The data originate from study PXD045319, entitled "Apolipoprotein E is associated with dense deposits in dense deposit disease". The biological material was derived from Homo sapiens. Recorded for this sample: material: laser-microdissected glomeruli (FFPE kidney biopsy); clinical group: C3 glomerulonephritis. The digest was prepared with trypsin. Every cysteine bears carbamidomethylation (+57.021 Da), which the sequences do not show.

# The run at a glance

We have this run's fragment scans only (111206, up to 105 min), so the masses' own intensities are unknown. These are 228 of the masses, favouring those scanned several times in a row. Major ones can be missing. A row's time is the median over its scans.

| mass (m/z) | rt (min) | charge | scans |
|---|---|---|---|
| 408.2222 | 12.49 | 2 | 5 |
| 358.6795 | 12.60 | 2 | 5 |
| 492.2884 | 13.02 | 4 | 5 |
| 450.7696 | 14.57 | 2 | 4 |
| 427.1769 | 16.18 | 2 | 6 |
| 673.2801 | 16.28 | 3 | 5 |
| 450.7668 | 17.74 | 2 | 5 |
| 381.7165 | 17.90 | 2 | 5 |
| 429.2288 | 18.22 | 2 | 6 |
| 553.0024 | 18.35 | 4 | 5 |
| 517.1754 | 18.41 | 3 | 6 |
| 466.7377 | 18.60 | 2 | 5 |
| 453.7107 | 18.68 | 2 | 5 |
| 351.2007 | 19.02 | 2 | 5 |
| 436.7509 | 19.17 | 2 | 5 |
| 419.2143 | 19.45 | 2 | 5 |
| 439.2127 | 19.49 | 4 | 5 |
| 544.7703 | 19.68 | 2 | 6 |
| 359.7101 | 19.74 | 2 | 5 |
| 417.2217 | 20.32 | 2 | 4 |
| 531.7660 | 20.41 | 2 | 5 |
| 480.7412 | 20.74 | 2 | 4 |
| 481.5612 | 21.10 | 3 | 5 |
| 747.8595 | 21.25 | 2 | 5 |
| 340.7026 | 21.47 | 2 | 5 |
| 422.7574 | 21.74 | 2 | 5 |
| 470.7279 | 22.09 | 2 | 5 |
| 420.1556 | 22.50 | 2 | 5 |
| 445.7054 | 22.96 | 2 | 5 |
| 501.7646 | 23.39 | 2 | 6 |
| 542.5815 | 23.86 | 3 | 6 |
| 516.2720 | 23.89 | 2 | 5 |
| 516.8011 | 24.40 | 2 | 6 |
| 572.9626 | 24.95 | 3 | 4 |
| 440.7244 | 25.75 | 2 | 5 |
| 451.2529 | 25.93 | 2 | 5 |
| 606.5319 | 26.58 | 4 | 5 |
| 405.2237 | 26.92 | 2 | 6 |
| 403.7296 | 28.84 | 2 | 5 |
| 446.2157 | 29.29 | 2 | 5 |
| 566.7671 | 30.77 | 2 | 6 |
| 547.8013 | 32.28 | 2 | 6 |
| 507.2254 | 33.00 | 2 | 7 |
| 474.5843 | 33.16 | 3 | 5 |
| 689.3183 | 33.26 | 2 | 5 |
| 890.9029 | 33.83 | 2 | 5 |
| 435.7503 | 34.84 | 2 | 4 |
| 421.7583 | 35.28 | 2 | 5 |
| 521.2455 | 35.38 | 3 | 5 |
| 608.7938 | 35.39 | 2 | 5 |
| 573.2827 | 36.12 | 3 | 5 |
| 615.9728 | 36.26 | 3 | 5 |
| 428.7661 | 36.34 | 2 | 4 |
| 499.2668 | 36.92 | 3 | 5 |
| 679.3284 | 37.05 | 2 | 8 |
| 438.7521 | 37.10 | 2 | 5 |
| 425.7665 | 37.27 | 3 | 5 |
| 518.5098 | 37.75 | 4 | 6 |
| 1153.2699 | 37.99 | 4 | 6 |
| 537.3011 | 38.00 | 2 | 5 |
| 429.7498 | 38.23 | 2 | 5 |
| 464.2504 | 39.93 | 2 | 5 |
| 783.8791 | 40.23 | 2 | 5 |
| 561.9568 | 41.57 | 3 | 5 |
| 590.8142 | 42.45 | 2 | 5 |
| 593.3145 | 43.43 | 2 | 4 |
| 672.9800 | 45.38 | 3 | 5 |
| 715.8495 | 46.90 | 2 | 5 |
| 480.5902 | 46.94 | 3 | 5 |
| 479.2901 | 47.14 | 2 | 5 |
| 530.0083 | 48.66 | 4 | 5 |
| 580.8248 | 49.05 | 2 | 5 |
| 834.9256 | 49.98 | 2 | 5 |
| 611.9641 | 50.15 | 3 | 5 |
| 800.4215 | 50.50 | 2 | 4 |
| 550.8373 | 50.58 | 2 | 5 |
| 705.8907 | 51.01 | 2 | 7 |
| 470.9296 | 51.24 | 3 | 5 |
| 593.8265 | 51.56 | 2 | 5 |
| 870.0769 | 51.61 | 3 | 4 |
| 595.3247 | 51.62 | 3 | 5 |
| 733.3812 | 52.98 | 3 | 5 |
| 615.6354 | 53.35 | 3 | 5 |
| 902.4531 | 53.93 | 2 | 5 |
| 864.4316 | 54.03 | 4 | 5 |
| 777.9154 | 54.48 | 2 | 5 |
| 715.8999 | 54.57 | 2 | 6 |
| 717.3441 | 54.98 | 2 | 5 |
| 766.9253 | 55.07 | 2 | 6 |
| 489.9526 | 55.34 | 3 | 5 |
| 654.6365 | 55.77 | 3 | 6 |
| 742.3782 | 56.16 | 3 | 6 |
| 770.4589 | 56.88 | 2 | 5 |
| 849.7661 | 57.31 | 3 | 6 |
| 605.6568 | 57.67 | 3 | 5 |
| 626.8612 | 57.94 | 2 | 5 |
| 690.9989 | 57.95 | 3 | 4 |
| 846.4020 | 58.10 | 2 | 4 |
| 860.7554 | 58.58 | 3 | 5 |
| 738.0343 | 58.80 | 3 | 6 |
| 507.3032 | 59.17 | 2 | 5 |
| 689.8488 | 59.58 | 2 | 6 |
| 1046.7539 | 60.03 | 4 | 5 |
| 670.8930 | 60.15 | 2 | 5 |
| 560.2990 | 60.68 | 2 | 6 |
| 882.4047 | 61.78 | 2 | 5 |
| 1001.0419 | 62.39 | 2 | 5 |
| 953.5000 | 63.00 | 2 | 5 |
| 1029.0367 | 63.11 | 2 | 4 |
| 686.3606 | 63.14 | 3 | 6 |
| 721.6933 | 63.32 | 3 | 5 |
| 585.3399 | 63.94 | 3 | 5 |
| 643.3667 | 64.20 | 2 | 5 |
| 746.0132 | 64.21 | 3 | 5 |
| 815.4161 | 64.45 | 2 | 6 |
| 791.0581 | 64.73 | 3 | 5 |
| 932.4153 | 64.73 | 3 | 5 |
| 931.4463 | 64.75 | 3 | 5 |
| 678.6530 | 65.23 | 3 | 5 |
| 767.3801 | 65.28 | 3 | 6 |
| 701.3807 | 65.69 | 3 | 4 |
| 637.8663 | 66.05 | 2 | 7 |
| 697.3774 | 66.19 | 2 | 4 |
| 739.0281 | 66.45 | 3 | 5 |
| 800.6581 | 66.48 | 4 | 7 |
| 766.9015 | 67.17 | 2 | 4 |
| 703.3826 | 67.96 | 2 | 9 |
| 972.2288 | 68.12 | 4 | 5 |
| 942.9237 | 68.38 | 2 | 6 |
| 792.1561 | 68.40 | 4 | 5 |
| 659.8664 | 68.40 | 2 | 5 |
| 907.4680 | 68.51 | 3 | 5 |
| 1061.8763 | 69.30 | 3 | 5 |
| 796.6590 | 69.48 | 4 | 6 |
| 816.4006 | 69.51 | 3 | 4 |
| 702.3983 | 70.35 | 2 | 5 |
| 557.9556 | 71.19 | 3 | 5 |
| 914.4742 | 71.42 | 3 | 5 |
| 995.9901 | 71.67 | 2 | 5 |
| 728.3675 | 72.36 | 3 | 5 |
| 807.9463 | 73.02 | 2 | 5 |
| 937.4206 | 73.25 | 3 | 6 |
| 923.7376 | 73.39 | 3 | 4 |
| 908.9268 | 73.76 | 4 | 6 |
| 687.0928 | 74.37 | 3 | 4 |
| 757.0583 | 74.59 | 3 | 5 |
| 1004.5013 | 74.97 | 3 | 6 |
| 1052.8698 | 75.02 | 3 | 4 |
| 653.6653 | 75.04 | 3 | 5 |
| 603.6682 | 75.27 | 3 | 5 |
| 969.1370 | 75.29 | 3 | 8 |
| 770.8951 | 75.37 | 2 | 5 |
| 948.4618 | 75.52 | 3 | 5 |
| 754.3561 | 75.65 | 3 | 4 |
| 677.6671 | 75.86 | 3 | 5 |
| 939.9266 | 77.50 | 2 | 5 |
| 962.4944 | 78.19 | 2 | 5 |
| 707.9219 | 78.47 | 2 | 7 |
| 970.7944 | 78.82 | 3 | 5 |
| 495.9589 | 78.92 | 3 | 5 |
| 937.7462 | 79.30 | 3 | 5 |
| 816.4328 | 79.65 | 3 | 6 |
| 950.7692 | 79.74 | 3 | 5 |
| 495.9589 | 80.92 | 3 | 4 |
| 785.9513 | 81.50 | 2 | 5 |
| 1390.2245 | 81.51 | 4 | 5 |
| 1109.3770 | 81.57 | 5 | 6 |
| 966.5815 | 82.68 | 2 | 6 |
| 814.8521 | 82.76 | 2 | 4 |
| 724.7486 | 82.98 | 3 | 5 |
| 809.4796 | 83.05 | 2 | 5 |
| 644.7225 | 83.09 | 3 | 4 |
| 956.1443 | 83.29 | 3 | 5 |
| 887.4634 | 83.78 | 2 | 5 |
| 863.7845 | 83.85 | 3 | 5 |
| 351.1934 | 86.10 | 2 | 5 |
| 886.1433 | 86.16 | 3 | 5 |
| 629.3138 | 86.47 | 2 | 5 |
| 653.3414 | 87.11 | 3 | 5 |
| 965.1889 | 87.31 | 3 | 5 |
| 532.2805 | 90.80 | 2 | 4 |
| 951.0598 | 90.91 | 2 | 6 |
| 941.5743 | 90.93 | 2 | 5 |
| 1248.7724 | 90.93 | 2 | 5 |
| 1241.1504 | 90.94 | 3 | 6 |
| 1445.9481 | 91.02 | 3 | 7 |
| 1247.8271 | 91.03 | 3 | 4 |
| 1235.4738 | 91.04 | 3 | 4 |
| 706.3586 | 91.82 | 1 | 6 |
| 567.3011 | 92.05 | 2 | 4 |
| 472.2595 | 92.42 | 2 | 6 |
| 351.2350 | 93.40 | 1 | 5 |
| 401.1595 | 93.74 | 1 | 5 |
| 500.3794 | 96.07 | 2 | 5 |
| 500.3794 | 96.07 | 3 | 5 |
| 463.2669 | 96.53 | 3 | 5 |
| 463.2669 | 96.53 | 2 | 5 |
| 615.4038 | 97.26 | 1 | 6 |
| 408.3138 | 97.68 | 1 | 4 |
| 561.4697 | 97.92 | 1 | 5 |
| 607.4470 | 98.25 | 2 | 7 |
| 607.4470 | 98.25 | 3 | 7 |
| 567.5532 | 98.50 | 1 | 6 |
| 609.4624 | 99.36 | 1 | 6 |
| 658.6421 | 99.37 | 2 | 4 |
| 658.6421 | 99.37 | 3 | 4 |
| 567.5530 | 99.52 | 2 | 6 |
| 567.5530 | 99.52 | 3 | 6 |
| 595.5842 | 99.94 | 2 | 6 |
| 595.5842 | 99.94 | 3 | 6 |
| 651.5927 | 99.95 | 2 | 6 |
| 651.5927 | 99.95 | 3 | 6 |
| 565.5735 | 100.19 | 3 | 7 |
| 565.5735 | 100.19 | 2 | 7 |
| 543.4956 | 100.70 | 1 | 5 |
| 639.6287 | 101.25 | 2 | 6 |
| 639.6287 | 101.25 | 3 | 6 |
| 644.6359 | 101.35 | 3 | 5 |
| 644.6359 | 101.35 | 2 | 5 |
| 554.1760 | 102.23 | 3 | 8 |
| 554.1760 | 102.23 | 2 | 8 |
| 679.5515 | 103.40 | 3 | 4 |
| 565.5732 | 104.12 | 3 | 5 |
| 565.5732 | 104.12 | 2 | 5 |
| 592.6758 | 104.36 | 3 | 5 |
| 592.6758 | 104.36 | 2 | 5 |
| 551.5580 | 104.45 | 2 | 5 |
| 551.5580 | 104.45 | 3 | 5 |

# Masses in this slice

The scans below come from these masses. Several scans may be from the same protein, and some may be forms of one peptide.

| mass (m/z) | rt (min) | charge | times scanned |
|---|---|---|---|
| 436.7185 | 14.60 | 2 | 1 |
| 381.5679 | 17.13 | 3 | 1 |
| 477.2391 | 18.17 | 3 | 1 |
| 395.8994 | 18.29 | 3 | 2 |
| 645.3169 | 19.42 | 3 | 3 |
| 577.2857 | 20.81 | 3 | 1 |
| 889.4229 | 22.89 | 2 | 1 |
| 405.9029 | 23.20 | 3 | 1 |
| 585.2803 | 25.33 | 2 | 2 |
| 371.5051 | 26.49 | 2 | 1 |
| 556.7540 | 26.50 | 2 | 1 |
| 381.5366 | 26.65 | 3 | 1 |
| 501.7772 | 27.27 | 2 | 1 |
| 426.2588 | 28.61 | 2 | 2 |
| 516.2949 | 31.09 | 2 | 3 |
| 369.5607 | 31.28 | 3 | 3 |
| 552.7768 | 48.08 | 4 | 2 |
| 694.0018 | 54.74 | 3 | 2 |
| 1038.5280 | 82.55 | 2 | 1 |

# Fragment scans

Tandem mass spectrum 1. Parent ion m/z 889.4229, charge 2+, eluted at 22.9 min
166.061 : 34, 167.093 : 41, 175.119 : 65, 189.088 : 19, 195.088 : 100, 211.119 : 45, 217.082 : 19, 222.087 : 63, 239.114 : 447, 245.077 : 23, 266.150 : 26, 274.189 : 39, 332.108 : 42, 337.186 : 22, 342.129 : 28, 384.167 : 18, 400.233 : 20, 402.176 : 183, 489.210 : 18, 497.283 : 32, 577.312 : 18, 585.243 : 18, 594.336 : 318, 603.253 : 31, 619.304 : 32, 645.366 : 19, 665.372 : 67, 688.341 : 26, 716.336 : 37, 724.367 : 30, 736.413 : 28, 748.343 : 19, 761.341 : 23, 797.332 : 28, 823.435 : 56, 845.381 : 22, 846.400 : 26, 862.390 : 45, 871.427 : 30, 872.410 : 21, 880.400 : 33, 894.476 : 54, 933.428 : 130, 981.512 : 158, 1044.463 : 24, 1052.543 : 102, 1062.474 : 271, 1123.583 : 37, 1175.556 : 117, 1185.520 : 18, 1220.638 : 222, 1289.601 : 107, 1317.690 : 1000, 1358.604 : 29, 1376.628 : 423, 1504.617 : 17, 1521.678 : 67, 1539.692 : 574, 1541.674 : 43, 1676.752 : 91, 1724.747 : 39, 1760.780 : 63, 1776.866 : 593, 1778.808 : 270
Identified fragments: y1 at 175.12, y3 at 400.23, y4 at 497.28, y5 at 594.34, y6 at 665.37, y7 at 736.41, y8 at 823.44, y9 at 894.48, y10 at 981.51, y11 at 1052.54, y12 at 1123.58, y13 at 1220.64, y14 at 1317.69, b2 at 217.08, b3 at 332.11, b8 at 797.33, y5-17 at 577.31, a2 at 189.09, internal PPA at 266.15, internal PPAA at 337.19, internal DEP at 342.13
First choice: SEDEPPAASASAAPPPQR (almost certain, 99%)
Source protein: PRKC apoptosis WT1 regulator protein (PAWR, Q96IZ0)
Likely co-fragmented peptide: THYSNIEANESEEVR (2+), giving b2 at 239.11, y2 at 274.19, b3 at 402.18, b4 at 489.21, b5 at 603.25, y5 at 619.30, b6 at 716.34, y6 at 748.34, b7 at 845.38, y7 at 862.39, y8 at 933.43, y9 at 1062.47, y10 at 1175.56, y11 at 1289.60, y12 at 1376.63, b13 at 1504.62, y13 at 1539.69, y14 at 1676.75

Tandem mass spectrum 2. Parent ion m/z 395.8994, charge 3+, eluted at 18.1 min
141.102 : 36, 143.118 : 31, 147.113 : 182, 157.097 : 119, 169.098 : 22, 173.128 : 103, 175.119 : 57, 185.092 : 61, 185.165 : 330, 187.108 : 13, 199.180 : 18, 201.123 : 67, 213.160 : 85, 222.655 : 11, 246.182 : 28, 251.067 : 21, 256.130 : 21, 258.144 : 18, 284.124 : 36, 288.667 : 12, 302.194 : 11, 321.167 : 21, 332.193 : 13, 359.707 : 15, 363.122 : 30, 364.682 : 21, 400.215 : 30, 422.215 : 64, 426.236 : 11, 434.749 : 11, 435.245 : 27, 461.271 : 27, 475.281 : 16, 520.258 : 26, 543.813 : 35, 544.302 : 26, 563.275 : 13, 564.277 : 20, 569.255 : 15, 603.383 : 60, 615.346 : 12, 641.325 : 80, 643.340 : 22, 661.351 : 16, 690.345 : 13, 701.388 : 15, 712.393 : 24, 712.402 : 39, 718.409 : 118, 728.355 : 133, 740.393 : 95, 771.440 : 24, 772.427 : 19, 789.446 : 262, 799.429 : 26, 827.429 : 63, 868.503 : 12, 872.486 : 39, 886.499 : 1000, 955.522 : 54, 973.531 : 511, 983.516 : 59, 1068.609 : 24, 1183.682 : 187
Identified fragments: none
First choice: none found

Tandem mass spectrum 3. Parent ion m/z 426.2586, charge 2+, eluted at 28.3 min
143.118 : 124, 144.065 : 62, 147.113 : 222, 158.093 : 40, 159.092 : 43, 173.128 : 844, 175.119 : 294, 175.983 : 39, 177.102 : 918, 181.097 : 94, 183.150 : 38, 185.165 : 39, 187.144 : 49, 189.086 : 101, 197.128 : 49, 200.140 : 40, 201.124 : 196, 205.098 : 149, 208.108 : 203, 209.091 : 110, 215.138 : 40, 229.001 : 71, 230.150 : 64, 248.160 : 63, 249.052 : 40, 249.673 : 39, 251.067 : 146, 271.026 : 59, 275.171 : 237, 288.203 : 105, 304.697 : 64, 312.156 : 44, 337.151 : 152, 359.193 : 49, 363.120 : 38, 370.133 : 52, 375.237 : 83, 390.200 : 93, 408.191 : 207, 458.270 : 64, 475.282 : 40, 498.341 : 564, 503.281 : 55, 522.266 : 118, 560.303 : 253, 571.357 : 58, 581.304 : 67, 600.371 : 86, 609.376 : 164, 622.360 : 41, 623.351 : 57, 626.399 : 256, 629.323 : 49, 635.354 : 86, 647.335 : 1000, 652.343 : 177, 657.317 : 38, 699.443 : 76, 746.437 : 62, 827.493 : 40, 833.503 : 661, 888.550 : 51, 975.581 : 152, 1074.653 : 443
Identified fragments: y1 at 175.12, y2 at 288.20, y4 at 498.34, y4^2+ at 249.67, y5 at 626.40, y1-17 at 158.09, y5-17 at 609.38, b2-18 at 208.11, b2-17 at 209.09, b3-17 at 337.15
First choice: QPQPLLR (highly likely, 95%)
Source protein: Tensin-3 (TNS3, Q68CZ2)

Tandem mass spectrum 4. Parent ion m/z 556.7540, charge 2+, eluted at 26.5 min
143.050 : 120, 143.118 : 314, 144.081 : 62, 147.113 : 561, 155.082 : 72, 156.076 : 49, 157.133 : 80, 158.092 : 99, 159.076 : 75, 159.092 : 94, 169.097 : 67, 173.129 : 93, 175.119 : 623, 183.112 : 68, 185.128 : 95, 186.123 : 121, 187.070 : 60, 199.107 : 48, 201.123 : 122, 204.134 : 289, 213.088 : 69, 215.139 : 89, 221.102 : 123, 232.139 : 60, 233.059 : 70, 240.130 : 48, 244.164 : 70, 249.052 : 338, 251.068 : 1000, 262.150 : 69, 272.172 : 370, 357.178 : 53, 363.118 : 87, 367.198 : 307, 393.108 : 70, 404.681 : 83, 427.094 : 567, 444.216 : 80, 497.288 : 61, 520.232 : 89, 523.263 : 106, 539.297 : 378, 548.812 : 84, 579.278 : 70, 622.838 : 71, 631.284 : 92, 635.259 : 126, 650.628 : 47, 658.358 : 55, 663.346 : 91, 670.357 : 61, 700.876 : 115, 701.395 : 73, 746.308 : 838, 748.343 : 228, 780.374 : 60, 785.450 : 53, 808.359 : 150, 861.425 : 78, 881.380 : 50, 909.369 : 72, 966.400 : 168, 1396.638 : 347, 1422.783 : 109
Identified fragments: y1 at 147.11, y2 at 204.13, y3 at 367.20, y5 at 579.28, b5 at 631.28, b6 at 746.31, b7 at 909.37, b8 at 966.40, y2-18 at 186.12, a7 at 881.38
First choice: DDRFPDYGK (almost certain, 99%)
Source protein: Tensin-3 (TNS3, Q68CZ2)

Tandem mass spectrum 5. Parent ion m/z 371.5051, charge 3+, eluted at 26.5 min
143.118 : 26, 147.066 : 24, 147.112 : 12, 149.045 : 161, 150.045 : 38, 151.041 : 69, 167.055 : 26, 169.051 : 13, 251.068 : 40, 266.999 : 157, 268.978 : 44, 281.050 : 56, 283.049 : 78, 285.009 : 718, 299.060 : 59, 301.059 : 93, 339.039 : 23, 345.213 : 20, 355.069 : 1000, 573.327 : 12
Identified fragments: y1 at 147.11
First choice: DDRFPDYGK (about even, 60%); or something else (about even, 40%)
Source protein: Tensin-3 (TNS3, Q68CZ2), if the peptide is right

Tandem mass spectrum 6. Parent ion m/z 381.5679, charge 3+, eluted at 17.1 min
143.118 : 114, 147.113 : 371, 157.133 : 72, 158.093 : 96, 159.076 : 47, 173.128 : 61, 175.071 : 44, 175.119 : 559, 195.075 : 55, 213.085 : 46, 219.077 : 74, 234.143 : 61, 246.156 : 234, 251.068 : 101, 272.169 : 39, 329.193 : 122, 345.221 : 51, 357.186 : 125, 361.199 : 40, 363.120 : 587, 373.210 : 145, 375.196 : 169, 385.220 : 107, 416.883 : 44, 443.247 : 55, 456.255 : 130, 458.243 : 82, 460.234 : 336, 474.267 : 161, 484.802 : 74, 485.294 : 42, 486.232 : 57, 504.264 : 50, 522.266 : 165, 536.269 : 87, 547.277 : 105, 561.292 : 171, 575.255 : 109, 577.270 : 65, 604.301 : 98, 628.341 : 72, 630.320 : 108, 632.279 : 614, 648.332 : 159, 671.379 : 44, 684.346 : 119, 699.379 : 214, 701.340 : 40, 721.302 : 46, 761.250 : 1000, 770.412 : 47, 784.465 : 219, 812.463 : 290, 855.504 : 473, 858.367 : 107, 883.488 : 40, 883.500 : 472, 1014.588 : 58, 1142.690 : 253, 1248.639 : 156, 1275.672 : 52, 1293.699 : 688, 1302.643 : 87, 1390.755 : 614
Identified fragments: y1 at 147.11, b3 at 357.19, b4 at 486.23, b5 at 628.34, b6 at 699.38, b7 at 812.46, b8 at 883.50, a3 at 329.19, a6 at 671.38, a7 at 784.47, a8 at 855.50, prec at 1142.69
First choice: RAEEK(+14.02)ALAIK (highly likely, 90%)
Source protein: Neprilysin (MME, P08473)

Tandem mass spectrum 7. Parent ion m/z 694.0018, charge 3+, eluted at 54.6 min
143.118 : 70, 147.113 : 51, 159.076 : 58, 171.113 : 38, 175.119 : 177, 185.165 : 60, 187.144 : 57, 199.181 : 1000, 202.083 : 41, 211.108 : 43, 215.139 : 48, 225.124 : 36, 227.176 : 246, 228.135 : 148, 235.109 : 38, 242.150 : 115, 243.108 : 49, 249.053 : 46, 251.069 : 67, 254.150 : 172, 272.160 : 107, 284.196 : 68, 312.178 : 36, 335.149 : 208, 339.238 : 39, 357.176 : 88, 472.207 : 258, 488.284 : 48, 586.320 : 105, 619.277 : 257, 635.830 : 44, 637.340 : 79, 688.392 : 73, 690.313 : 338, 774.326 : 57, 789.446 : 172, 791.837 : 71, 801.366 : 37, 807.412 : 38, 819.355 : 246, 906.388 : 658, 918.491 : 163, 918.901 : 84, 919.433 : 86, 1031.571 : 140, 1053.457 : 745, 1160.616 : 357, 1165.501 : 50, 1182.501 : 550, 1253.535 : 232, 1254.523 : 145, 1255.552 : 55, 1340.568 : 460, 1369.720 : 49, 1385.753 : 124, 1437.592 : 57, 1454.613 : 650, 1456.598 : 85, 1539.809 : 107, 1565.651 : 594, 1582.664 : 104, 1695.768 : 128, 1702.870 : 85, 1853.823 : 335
Identified fragments: y1 at 175.12, y2 at 335.15, y3 at 472.21, y4 at 619.28, y5 at 690.31, y6 at 819.36, y7 at 906.39, y8 at 1053.46, y9 at 1182.50, y10 at 1253.54, y11 at 1340.57, y12 at 1454.61, y13 at 1582.66, y13^2+ at 791.84, y14 at 1695.77, y16 at 1853.82, b2 at 227.18, b3 at 284.20, y12-17 at 1437.59, y13-17 at 1565.65, y16-17^2+ at 918.90, a2 at 199.18, internal IG-28 at 143.12, internal GT at 159.08, internal IG at 171.11, internal TL-28 at 187.14, internal NS at 202.08, internal TL at 215.14, internal FS at 235.11, internal LQ at 242.15, internal QN at 243.11, internal IGT-18 at 254.15, internal IGT at 272.16
First choice: IIGTLQNSAEFSEAFHCR (almost certain, 99%)
Source protein: Neprilysin (MME, P08473)

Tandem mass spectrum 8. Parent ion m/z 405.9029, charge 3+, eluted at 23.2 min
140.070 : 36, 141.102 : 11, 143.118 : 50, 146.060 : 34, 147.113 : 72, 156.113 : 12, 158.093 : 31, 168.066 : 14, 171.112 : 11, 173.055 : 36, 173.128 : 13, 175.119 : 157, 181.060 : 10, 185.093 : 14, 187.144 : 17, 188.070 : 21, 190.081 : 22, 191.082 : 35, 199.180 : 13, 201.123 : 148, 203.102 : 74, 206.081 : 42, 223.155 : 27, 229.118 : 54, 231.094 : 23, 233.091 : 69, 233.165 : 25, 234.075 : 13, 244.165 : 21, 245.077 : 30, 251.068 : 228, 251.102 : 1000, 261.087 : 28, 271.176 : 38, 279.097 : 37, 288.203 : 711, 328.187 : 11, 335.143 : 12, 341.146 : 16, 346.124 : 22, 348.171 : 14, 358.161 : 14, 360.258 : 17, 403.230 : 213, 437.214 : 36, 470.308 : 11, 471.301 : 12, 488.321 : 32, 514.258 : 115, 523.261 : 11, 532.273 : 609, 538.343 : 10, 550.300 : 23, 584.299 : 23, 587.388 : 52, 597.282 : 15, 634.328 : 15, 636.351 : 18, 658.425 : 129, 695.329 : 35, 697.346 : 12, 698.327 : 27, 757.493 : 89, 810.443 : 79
Identified fragments: y1 at 147.11, y3 at 360.26, y4 at 488.32, y5 at 587.39, y6 at 658.43, y7 at 757.49, b2 at 231.09, b3 at 346.12, y2-17 at 201.12, y4-18 at 470.31, a2 at 203.10
First choice: TEDIVAVQK(+14.02)AK (less likely, 35%); or something else (more likely than not, 65%)
Source protein: Neprilysin (MME, P08473), if the peptide is right

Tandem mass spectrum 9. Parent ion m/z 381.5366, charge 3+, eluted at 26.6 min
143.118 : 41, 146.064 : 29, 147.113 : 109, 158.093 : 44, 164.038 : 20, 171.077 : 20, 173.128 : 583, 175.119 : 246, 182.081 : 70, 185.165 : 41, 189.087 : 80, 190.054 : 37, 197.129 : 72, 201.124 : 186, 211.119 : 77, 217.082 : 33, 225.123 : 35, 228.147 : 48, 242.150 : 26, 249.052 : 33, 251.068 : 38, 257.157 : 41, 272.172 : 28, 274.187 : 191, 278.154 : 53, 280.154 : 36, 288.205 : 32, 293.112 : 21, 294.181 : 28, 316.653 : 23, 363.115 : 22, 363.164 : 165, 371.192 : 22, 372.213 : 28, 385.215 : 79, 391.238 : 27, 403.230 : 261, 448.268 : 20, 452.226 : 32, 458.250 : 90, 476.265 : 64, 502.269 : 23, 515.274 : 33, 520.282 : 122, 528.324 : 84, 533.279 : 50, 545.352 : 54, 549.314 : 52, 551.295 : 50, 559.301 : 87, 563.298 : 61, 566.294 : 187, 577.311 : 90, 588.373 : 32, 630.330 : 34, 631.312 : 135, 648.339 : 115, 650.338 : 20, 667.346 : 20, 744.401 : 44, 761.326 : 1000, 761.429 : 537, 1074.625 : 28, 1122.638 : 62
Identified fragments: y1 at 175.12, y2 at 274.19, y3 at 403.23, y4 at 566.29, y5 at 667.35, b2 at 228.15, b4 at 476.27, b5 at 577.31, y1-17 at 158.09, y2-17 at 257.16, y3-18 at 385.22, b2-17 at 211.12, b4-18 at 458.25, b5-18 at 559.30, b5-18^2+ at 280.15, a4 at 448.27, a5 at 549.31
First choice: ARFTTYEVR (almost certain, 99%)
Source protein: Sorting nexin-12 (SNX12, Q9UMY4)

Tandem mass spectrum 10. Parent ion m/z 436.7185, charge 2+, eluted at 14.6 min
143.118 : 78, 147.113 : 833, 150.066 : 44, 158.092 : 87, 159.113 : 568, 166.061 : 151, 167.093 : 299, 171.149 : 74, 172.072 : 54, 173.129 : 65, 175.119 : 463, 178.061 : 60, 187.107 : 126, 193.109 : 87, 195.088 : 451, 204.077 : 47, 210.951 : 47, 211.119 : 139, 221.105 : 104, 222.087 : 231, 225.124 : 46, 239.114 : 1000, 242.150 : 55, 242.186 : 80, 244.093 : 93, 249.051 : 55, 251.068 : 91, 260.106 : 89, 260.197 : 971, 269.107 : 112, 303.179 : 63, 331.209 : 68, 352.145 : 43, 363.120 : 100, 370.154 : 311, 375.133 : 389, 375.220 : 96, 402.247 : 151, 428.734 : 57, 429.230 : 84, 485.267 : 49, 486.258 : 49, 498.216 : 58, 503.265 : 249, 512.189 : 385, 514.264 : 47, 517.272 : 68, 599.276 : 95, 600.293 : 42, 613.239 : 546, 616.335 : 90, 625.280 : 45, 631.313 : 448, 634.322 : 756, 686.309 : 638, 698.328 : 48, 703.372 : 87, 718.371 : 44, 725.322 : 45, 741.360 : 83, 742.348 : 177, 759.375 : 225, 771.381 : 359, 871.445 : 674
Identified fragments: y1 at 147.11, y2 at 260.20, y3 at 375.22, y5 at 634.32, y6 at 771.38, b2 at 239.11, b3 at 370.15, b4 at 498.22, b5 at 613.24, y2-18 at 242.19, y4-18 at 485.27, y4-17 at 486.26, b2-18 at 221.11, b3-18 at 352.15, a2 at 211.12, internal QD at 244.09, internal MQ at 260.11, internal HM at 269.11, internal MQD at 375.13, internal HMQD at 512.19
First choice: THMQDLK (almost certain, 99%)
Source protein: Septin-7 (SEPTIN7, Q16181) (or a close relative)

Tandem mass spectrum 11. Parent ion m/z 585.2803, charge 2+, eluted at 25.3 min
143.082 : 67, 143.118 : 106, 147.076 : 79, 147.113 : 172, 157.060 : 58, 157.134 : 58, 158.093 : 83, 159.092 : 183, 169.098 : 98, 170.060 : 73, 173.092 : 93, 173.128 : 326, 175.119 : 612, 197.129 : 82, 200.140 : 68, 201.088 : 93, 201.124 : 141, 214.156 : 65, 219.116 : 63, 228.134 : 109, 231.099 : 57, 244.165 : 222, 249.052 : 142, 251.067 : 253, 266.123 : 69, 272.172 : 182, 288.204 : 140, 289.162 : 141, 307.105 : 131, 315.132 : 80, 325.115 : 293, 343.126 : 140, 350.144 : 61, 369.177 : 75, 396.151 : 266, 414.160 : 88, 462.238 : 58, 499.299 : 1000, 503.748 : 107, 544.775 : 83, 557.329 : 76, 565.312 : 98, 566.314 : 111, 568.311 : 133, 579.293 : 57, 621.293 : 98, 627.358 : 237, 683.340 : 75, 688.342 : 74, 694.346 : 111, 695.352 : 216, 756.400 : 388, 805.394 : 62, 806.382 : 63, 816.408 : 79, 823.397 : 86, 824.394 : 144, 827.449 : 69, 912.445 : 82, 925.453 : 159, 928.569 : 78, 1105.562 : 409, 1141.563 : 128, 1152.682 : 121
Identified fragments: y1 at 175.12, y3 at 289.16, y5 at 499.30, y6 at 627.36, y7 at 756.40, b4 at 343.13, b5 at 414.16, y1-17 at 158.09, b4-18 at 325.12, b5-18 at 396.15, a4 at 315.13, internal LGG at 228.13
First choice: (-17.03)-QGSSAEQPLGGR (almost certain, 99%)
Source protein: Tensin-3 (TNS3, Q68CZ2)

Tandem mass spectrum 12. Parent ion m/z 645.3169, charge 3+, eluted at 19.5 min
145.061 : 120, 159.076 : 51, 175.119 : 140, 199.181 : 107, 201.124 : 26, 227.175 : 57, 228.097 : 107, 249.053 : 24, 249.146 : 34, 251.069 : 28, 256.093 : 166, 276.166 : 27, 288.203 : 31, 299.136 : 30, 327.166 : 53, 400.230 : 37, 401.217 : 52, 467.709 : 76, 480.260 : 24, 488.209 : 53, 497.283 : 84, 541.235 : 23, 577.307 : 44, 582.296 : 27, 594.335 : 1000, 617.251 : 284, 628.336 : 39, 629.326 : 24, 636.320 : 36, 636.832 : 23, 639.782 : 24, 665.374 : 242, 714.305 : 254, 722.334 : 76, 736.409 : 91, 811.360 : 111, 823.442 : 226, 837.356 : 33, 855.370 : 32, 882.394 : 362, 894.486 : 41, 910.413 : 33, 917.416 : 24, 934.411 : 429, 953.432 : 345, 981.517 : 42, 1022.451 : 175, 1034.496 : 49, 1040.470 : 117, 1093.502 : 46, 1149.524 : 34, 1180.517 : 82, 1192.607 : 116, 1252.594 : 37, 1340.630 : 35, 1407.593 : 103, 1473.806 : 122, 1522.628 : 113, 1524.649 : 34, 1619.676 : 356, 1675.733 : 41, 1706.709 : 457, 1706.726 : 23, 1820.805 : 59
Relative to scan 1, the neutral mass is about 156.10 Da heavier. The peaks in common include that scan's y3, y4, y5, y6, y7, y8, y9 and y10. Shifted by that mass: that scan's b3 to 488.21 (b4 here), b8 to 953.43 (b9 here).
Identified fragments: y1 at 175.12, y3 at 400.23, y4 at 497.28, y4^2+ at 249.15, y5 at 594.34, y6 at 665.37, y7 at 736.41, y8 at 823.44, y9 at 894.49, y10 at 981.52, b4 at 488.21, b5 at 617.25, b6 at 714.31, b7 at 811.36, b8 at 882.39, b9 at 953.43, b10 at 1040.47, y4-17 at 480.26, y5-17 at 577.31, b10-18 at 1022.45, b12-18 at 1180.52, internal AS at 159.08, internal PAAS at 327.17
First choice: RSEDEPPAASASAAPPPQR (almost certain, 99%)
Source protein: PRKC apoptosis WT1 regulator protein (PAWR, Q96IZ0)

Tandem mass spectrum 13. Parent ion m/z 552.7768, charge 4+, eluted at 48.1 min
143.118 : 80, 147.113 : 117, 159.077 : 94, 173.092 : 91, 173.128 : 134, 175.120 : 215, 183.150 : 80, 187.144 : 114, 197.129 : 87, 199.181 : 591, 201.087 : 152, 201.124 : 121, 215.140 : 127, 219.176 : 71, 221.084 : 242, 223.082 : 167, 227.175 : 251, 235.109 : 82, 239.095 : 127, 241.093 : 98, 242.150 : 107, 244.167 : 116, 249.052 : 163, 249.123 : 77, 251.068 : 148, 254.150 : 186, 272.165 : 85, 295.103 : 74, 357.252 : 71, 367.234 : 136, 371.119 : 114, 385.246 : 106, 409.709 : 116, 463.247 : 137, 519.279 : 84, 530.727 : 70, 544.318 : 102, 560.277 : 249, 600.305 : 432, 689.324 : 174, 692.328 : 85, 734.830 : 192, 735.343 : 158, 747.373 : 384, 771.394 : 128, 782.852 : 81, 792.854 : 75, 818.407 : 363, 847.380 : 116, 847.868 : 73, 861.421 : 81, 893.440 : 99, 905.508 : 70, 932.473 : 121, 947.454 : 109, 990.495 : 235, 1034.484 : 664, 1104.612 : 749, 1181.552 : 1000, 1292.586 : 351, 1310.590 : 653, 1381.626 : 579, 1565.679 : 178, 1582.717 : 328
Relative to scan 7, the neutral mass is about 128.09 Da heavier. Shared peaks include scan 7's b2. Moved by the same mass: scan 7's y2 to 463.25 (y3 here), y3 to 600.31 (y4 here), y4 to 747.37 (y5 here), y5 to 818.41 (y6 here), y6 to 947.45 (y7 here).
Identified fragments: y1 at 147.11, y3 at 463.25, y4 at 600.31, y5 at 747.37, y6 at 818.41, y6^2+ at 409.71, y7 at 947.45, y8 at 1034.48, y9 at 1181.55, y10 at 1310.59, y11 at 1381.63, y12^2+ at 734.83, y13 at 1582.72, b2 at 227.18, b4 at 385.25, y10-18 at 1292.59, y13-17 at 1565.68, y13-18^2+ at 782.85, y14-17^2+ at 847.38, b4-18 at 367.23, a2 at 199.18, a4 at 357.25, internal GT at 159.08, internal AE-28 at 173.09, internal TL-28 at 187.14, internal TL-18 at 197.13, internal AE at 201.09, internal TL at 215.14, internal FS at 235.11, internal LQ at 242.15
First choice: IIGTLQNSAEFSEAFHCRK (almost certain, 99%)
Source protein: Neprilysin (MME, P08473)

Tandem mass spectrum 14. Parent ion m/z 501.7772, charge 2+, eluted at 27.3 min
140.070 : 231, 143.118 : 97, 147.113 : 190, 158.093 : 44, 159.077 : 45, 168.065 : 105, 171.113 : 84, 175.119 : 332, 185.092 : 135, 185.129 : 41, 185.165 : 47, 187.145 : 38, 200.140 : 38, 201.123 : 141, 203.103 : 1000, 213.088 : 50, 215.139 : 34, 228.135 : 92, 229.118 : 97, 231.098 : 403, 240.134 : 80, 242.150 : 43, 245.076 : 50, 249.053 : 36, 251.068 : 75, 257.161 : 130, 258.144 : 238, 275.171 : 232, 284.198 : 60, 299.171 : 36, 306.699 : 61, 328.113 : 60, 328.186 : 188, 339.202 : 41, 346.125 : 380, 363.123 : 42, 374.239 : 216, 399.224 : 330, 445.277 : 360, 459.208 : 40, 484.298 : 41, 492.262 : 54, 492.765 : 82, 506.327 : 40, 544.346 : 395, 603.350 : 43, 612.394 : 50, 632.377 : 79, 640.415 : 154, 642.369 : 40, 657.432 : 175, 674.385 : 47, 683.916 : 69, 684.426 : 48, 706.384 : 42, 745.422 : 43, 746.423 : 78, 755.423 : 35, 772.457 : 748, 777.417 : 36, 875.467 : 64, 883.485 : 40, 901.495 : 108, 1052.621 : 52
Identified fragments: y1 at 147.11, y2 at 275.17, y3 at 374.24, y4 at 445.28, y5 at 544.35, y6 at 657.43, y7 at 772.46, y8 at 901.50, b2 at 231.10, b3 at 346.13, b4 at 459.21, y2-18 at 257.16, y2-17 at 258.14, y7-17 at 755.42, y8-18 at 883.49, b2-18 at 213.09, b3-18 at 328.11, a2 at 203.10, internal VA-28 at 143.12, internal VA at 171.11, internal VQ-28 at 200.14, internal DI-28 at 201.12, internal VQ at 228.14, internal DI at 229.12, internal ED at 245.08, internal IVA at 284.20, internal AVQ at 299.17, internal DIV at 328.19, internal DIVA at 399.22
First choice: TEDIVAVQK (almost certain, 99%)
Source protein: Neprilysin (MME, P08473)

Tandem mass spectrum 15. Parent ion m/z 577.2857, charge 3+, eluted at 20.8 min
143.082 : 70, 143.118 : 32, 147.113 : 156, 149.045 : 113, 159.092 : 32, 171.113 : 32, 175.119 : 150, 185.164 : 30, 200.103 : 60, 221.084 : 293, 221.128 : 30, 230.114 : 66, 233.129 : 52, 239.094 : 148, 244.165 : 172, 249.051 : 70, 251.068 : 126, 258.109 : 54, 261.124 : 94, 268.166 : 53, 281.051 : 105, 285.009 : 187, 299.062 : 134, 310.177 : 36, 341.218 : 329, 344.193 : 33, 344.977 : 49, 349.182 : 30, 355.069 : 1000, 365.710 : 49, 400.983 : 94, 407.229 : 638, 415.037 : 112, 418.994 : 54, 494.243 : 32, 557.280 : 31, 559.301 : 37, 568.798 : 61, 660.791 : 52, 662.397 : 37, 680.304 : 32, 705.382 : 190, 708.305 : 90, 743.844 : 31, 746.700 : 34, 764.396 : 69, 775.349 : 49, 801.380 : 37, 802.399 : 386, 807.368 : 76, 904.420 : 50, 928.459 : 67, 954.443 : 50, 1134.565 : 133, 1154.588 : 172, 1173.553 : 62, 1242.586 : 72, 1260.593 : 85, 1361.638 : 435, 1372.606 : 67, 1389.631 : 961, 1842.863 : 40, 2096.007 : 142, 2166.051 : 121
Identified fragments: y1 at 147.11, y2 at 244.17, y3 at 341.22, y3^2+ at 171.11, y8 at 928.46, y11^2+ at 680.30, b5^2+ at 344.19, b6 at 802.40, b8^2+ at 494.24, b9 at 1173.55, b10 at 1260.59, b11 at 1389.63, b12^2+ at 743.84, b10-18 at 1242.59, b11-17 at 1372.61, a11 at 1361.64, imm(W) at 159.09
First choice: RITCRN(+0.98)GQWSEPPK (highly likely, 90%)
Source protein: Complement factor H (CFH, P08603) (or a close relative)

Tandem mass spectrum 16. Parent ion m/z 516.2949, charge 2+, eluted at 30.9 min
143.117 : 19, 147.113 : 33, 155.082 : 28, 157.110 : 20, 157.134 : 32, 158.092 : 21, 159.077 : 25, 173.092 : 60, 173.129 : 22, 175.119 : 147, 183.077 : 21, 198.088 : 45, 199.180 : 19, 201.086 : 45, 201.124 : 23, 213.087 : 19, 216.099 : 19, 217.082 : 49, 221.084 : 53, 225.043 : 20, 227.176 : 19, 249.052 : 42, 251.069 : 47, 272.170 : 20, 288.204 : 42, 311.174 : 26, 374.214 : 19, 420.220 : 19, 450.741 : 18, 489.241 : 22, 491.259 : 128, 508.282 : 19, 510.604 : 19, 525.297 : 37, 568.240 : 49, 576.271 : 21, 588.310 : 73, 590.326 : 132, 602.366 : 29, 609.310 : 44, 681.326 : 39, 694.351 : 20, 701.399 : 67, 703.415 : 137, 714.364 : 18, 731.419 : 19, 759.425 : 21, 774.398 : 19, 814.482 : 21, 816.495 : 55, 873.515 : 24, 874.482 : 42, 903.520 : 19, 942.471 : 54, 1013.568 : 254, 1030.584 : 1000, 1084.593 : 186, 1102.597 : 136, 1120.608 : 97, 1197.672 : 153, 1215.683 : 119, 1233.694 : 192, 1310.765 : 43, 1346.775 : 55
Identified fragments: y1 at 175.12, y4 at 420.22, y5 at 491.26, y6 at 590.33, y7 at 703.42, y8 at 816.50, y9 at 903.52, b2 at 216.10, y1-18 at 157.11, y1-17 at 158.09, b2-18 at 198.09, b3-18 at 311.17
First choice: QSIIVAASSR (almost certain, 99%)
Source protein: FERM, ARHGEF and pleckstrin domain-containing protein 1 (FARP1, Q9Y4F1)

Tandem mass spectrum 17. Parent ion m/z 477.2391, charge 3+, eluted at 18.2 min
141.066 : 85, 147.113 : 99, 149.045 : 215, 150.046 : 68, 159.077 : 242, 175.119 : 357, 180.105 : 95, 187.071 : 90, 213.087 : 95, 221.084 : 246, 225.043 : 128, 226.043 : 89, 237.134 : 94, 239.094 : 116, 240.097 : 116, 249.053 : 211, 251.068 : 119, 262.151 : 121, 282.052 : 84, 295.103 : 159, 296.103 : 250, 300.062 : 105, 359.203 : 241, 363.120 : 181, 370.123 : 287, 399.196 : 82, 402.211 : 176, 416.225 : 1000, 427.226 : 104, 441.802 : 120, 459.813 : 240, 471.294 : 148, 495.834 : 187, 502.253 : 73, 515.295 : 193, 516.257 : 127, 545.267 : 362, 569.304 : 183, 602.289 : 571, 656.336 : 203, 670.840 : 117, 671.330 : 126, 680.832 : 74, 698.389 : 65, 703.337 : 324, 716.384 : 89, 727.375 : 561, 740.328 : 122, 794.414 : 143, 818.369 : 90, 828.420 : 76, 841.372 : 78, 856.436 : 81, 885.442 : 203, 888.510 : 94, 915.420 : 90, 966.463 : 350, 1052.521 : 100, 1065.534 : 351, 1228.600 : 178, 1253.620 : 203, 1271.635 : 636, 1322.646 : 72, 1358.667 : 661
Identified fragments: y1 at 175.12, y2 at 262.15, y3 at 359.20, y3^2+ at 180.11, y4 at 416.23, y5 at 545.27, y6 at 602.29, y7 at 703.34, y8 at 818.37, y9 at 915.42, y12 at 1271.64, y13 at 1358.67, b2 at 159.08, b4 at 402.21, b5 at 515.30, b7 at 727.38, b8 at 828.42, b9 at 885.44, y4-17 at 399.20, y12-18 at 1253.62, y13-18^2+ at 670.84, y13-17^2+ at 671.33, b2-18 at 141.07, internal GE at 187.07, internal PD at 213.09
First choice: ASSRLPDTGEGPSR (almost certain, 99%)
Source protein: Tensin-3 (TNS3, Q68CZ2)

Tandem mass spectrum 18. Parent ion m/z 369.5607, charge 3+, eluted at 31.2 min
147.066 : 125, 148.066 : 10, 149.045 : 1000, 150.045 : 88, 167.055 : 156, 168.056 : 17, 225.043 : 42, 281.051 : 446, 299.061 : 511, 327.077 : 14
Identified fragments: none
First choice: unidentified

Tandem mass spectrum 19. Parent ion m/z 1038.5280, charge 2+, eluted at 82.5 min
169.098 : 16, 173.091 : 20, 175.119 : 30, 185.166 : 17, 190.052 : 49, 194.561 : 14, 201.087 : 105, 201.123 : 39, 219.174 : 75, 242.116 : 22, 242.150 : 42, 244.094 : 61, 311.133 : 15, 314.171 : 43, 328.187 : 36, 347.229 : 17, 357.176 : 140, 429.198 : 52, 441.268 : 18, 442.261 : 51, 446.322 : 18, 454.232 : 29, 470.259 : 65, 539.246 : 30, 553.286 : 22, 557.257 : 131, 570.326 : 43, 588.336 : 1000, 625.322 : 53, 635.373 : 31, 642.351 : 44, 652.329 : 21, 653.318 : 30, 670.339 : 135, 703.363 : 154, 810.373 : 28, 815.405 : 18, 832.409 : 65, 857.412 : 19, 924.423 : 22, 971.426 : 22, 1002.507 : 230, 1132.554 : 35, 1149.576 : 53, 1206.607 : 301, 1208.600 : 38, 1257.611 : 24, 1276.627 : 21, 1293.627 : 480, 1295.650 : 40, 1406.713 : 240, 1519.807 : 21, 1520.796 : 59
Identified fragments: y3 at 347.23, y6 at 588.34, y7 at 703.36, y8 at 832.41, y10 at 1002.51, y11 at 1149.58, y12 at 1206.61, y13 at 1293.63, y14 at 1406.71, y15 at 1519.81, b2 at 201.09, b3 at 314.17, b4 at 429.20, b5 at 557.26, b6 at 670.34, y6-18 at 570.33, y11-17 at 1132.55, b5-18 at 539.25, b6-18 at 652.33, b6-17 at 653.32, a2 at 173.09, internal LS at 201.12, internal QL at 242.15, internal DQ at 244.09, internal LDQ at 357.18, internal LDQL at 470.26
First choice: AELDQLLSGFGLEDPGSSLK (almost certain, 99%)
Source protein: Tensin-3 (TNS3, Q68CZ2)

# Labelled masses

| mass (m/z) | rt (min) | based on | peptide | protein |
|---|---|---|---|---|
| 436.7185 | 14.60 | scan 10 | THMQDLK | SEPTIN7 (or a close relative) |
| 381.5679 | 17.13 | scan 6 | RAEEK(+14.02)ALAIK | MME |
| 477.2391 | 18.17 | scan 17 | ASSRLPDTGEGPSR | TNS3 |
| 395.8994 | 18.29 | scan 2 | unlabelled | - |
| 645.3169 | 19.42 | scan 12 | RSEDEPPAASASAAPPPQR | PAWR |
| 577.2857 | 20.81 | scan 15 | RITCRN(+0.98)GQWSEPPK | CFH (or a close relative) |
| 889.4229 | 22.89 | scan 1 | SEDEPPAASASAAPPPQR | PAWR |
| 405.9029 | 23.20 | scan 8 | TEDIVAVQK(+14.02)AK (only a guess) | MME, if the peptide is right |
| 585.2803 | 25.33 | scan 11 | (-17.03)-QGSSAEQPLGGR | TNS3 |
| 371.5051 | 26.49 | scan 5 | DDRFPDYGK (uncertain) | TNS3, if the peptide is right |
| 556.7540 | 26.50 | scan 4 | DDRFPDYGK | TNS3 |
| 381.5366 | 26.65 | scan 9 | ARFTTYEVR | SNX12 |
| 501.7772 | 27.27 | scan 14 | TEDIVAVQK | MME |
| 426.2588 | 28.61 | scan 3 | QPQPLLR | TNS3 |
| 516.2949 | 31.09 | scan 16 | QSIIVAASSR | FARP1 |
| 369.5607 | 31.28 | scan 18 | unlabelled | - |
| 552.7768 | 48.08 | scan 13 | IIGTLQNSAEFSEAFHCRK | MME |
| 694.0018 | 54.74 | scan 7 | IIGTLQNSAEFSEAFHCR | MME |
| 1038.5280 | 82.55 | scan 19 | AELDQLLSGFGLEDPGSSLK | TNS3 |

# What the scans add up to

- Scans 1 and 12: 2 peptides of PRKC apoptosis WT1 regulator protein (PAWR, Q96IZ0). These scans cover residues 107-125 of its 340 residues.
- Scans 3, 4, 11, 17 and 19: 5 peptides of Tensin-3 (TNS3, Q68CZ2). These scans cover residues 285-293, 423-442, 562-568, 742-755 and 760-771 of its 1445 residues. Scan 5 may belong here too.
- Scans 6, 7, 13 and 14: 4 peptides of Neprilysin (MME, P08473). These scans cover residues 127-135, 468-477 and 719-737 of its 750 residues. Scan 8 may belong here too.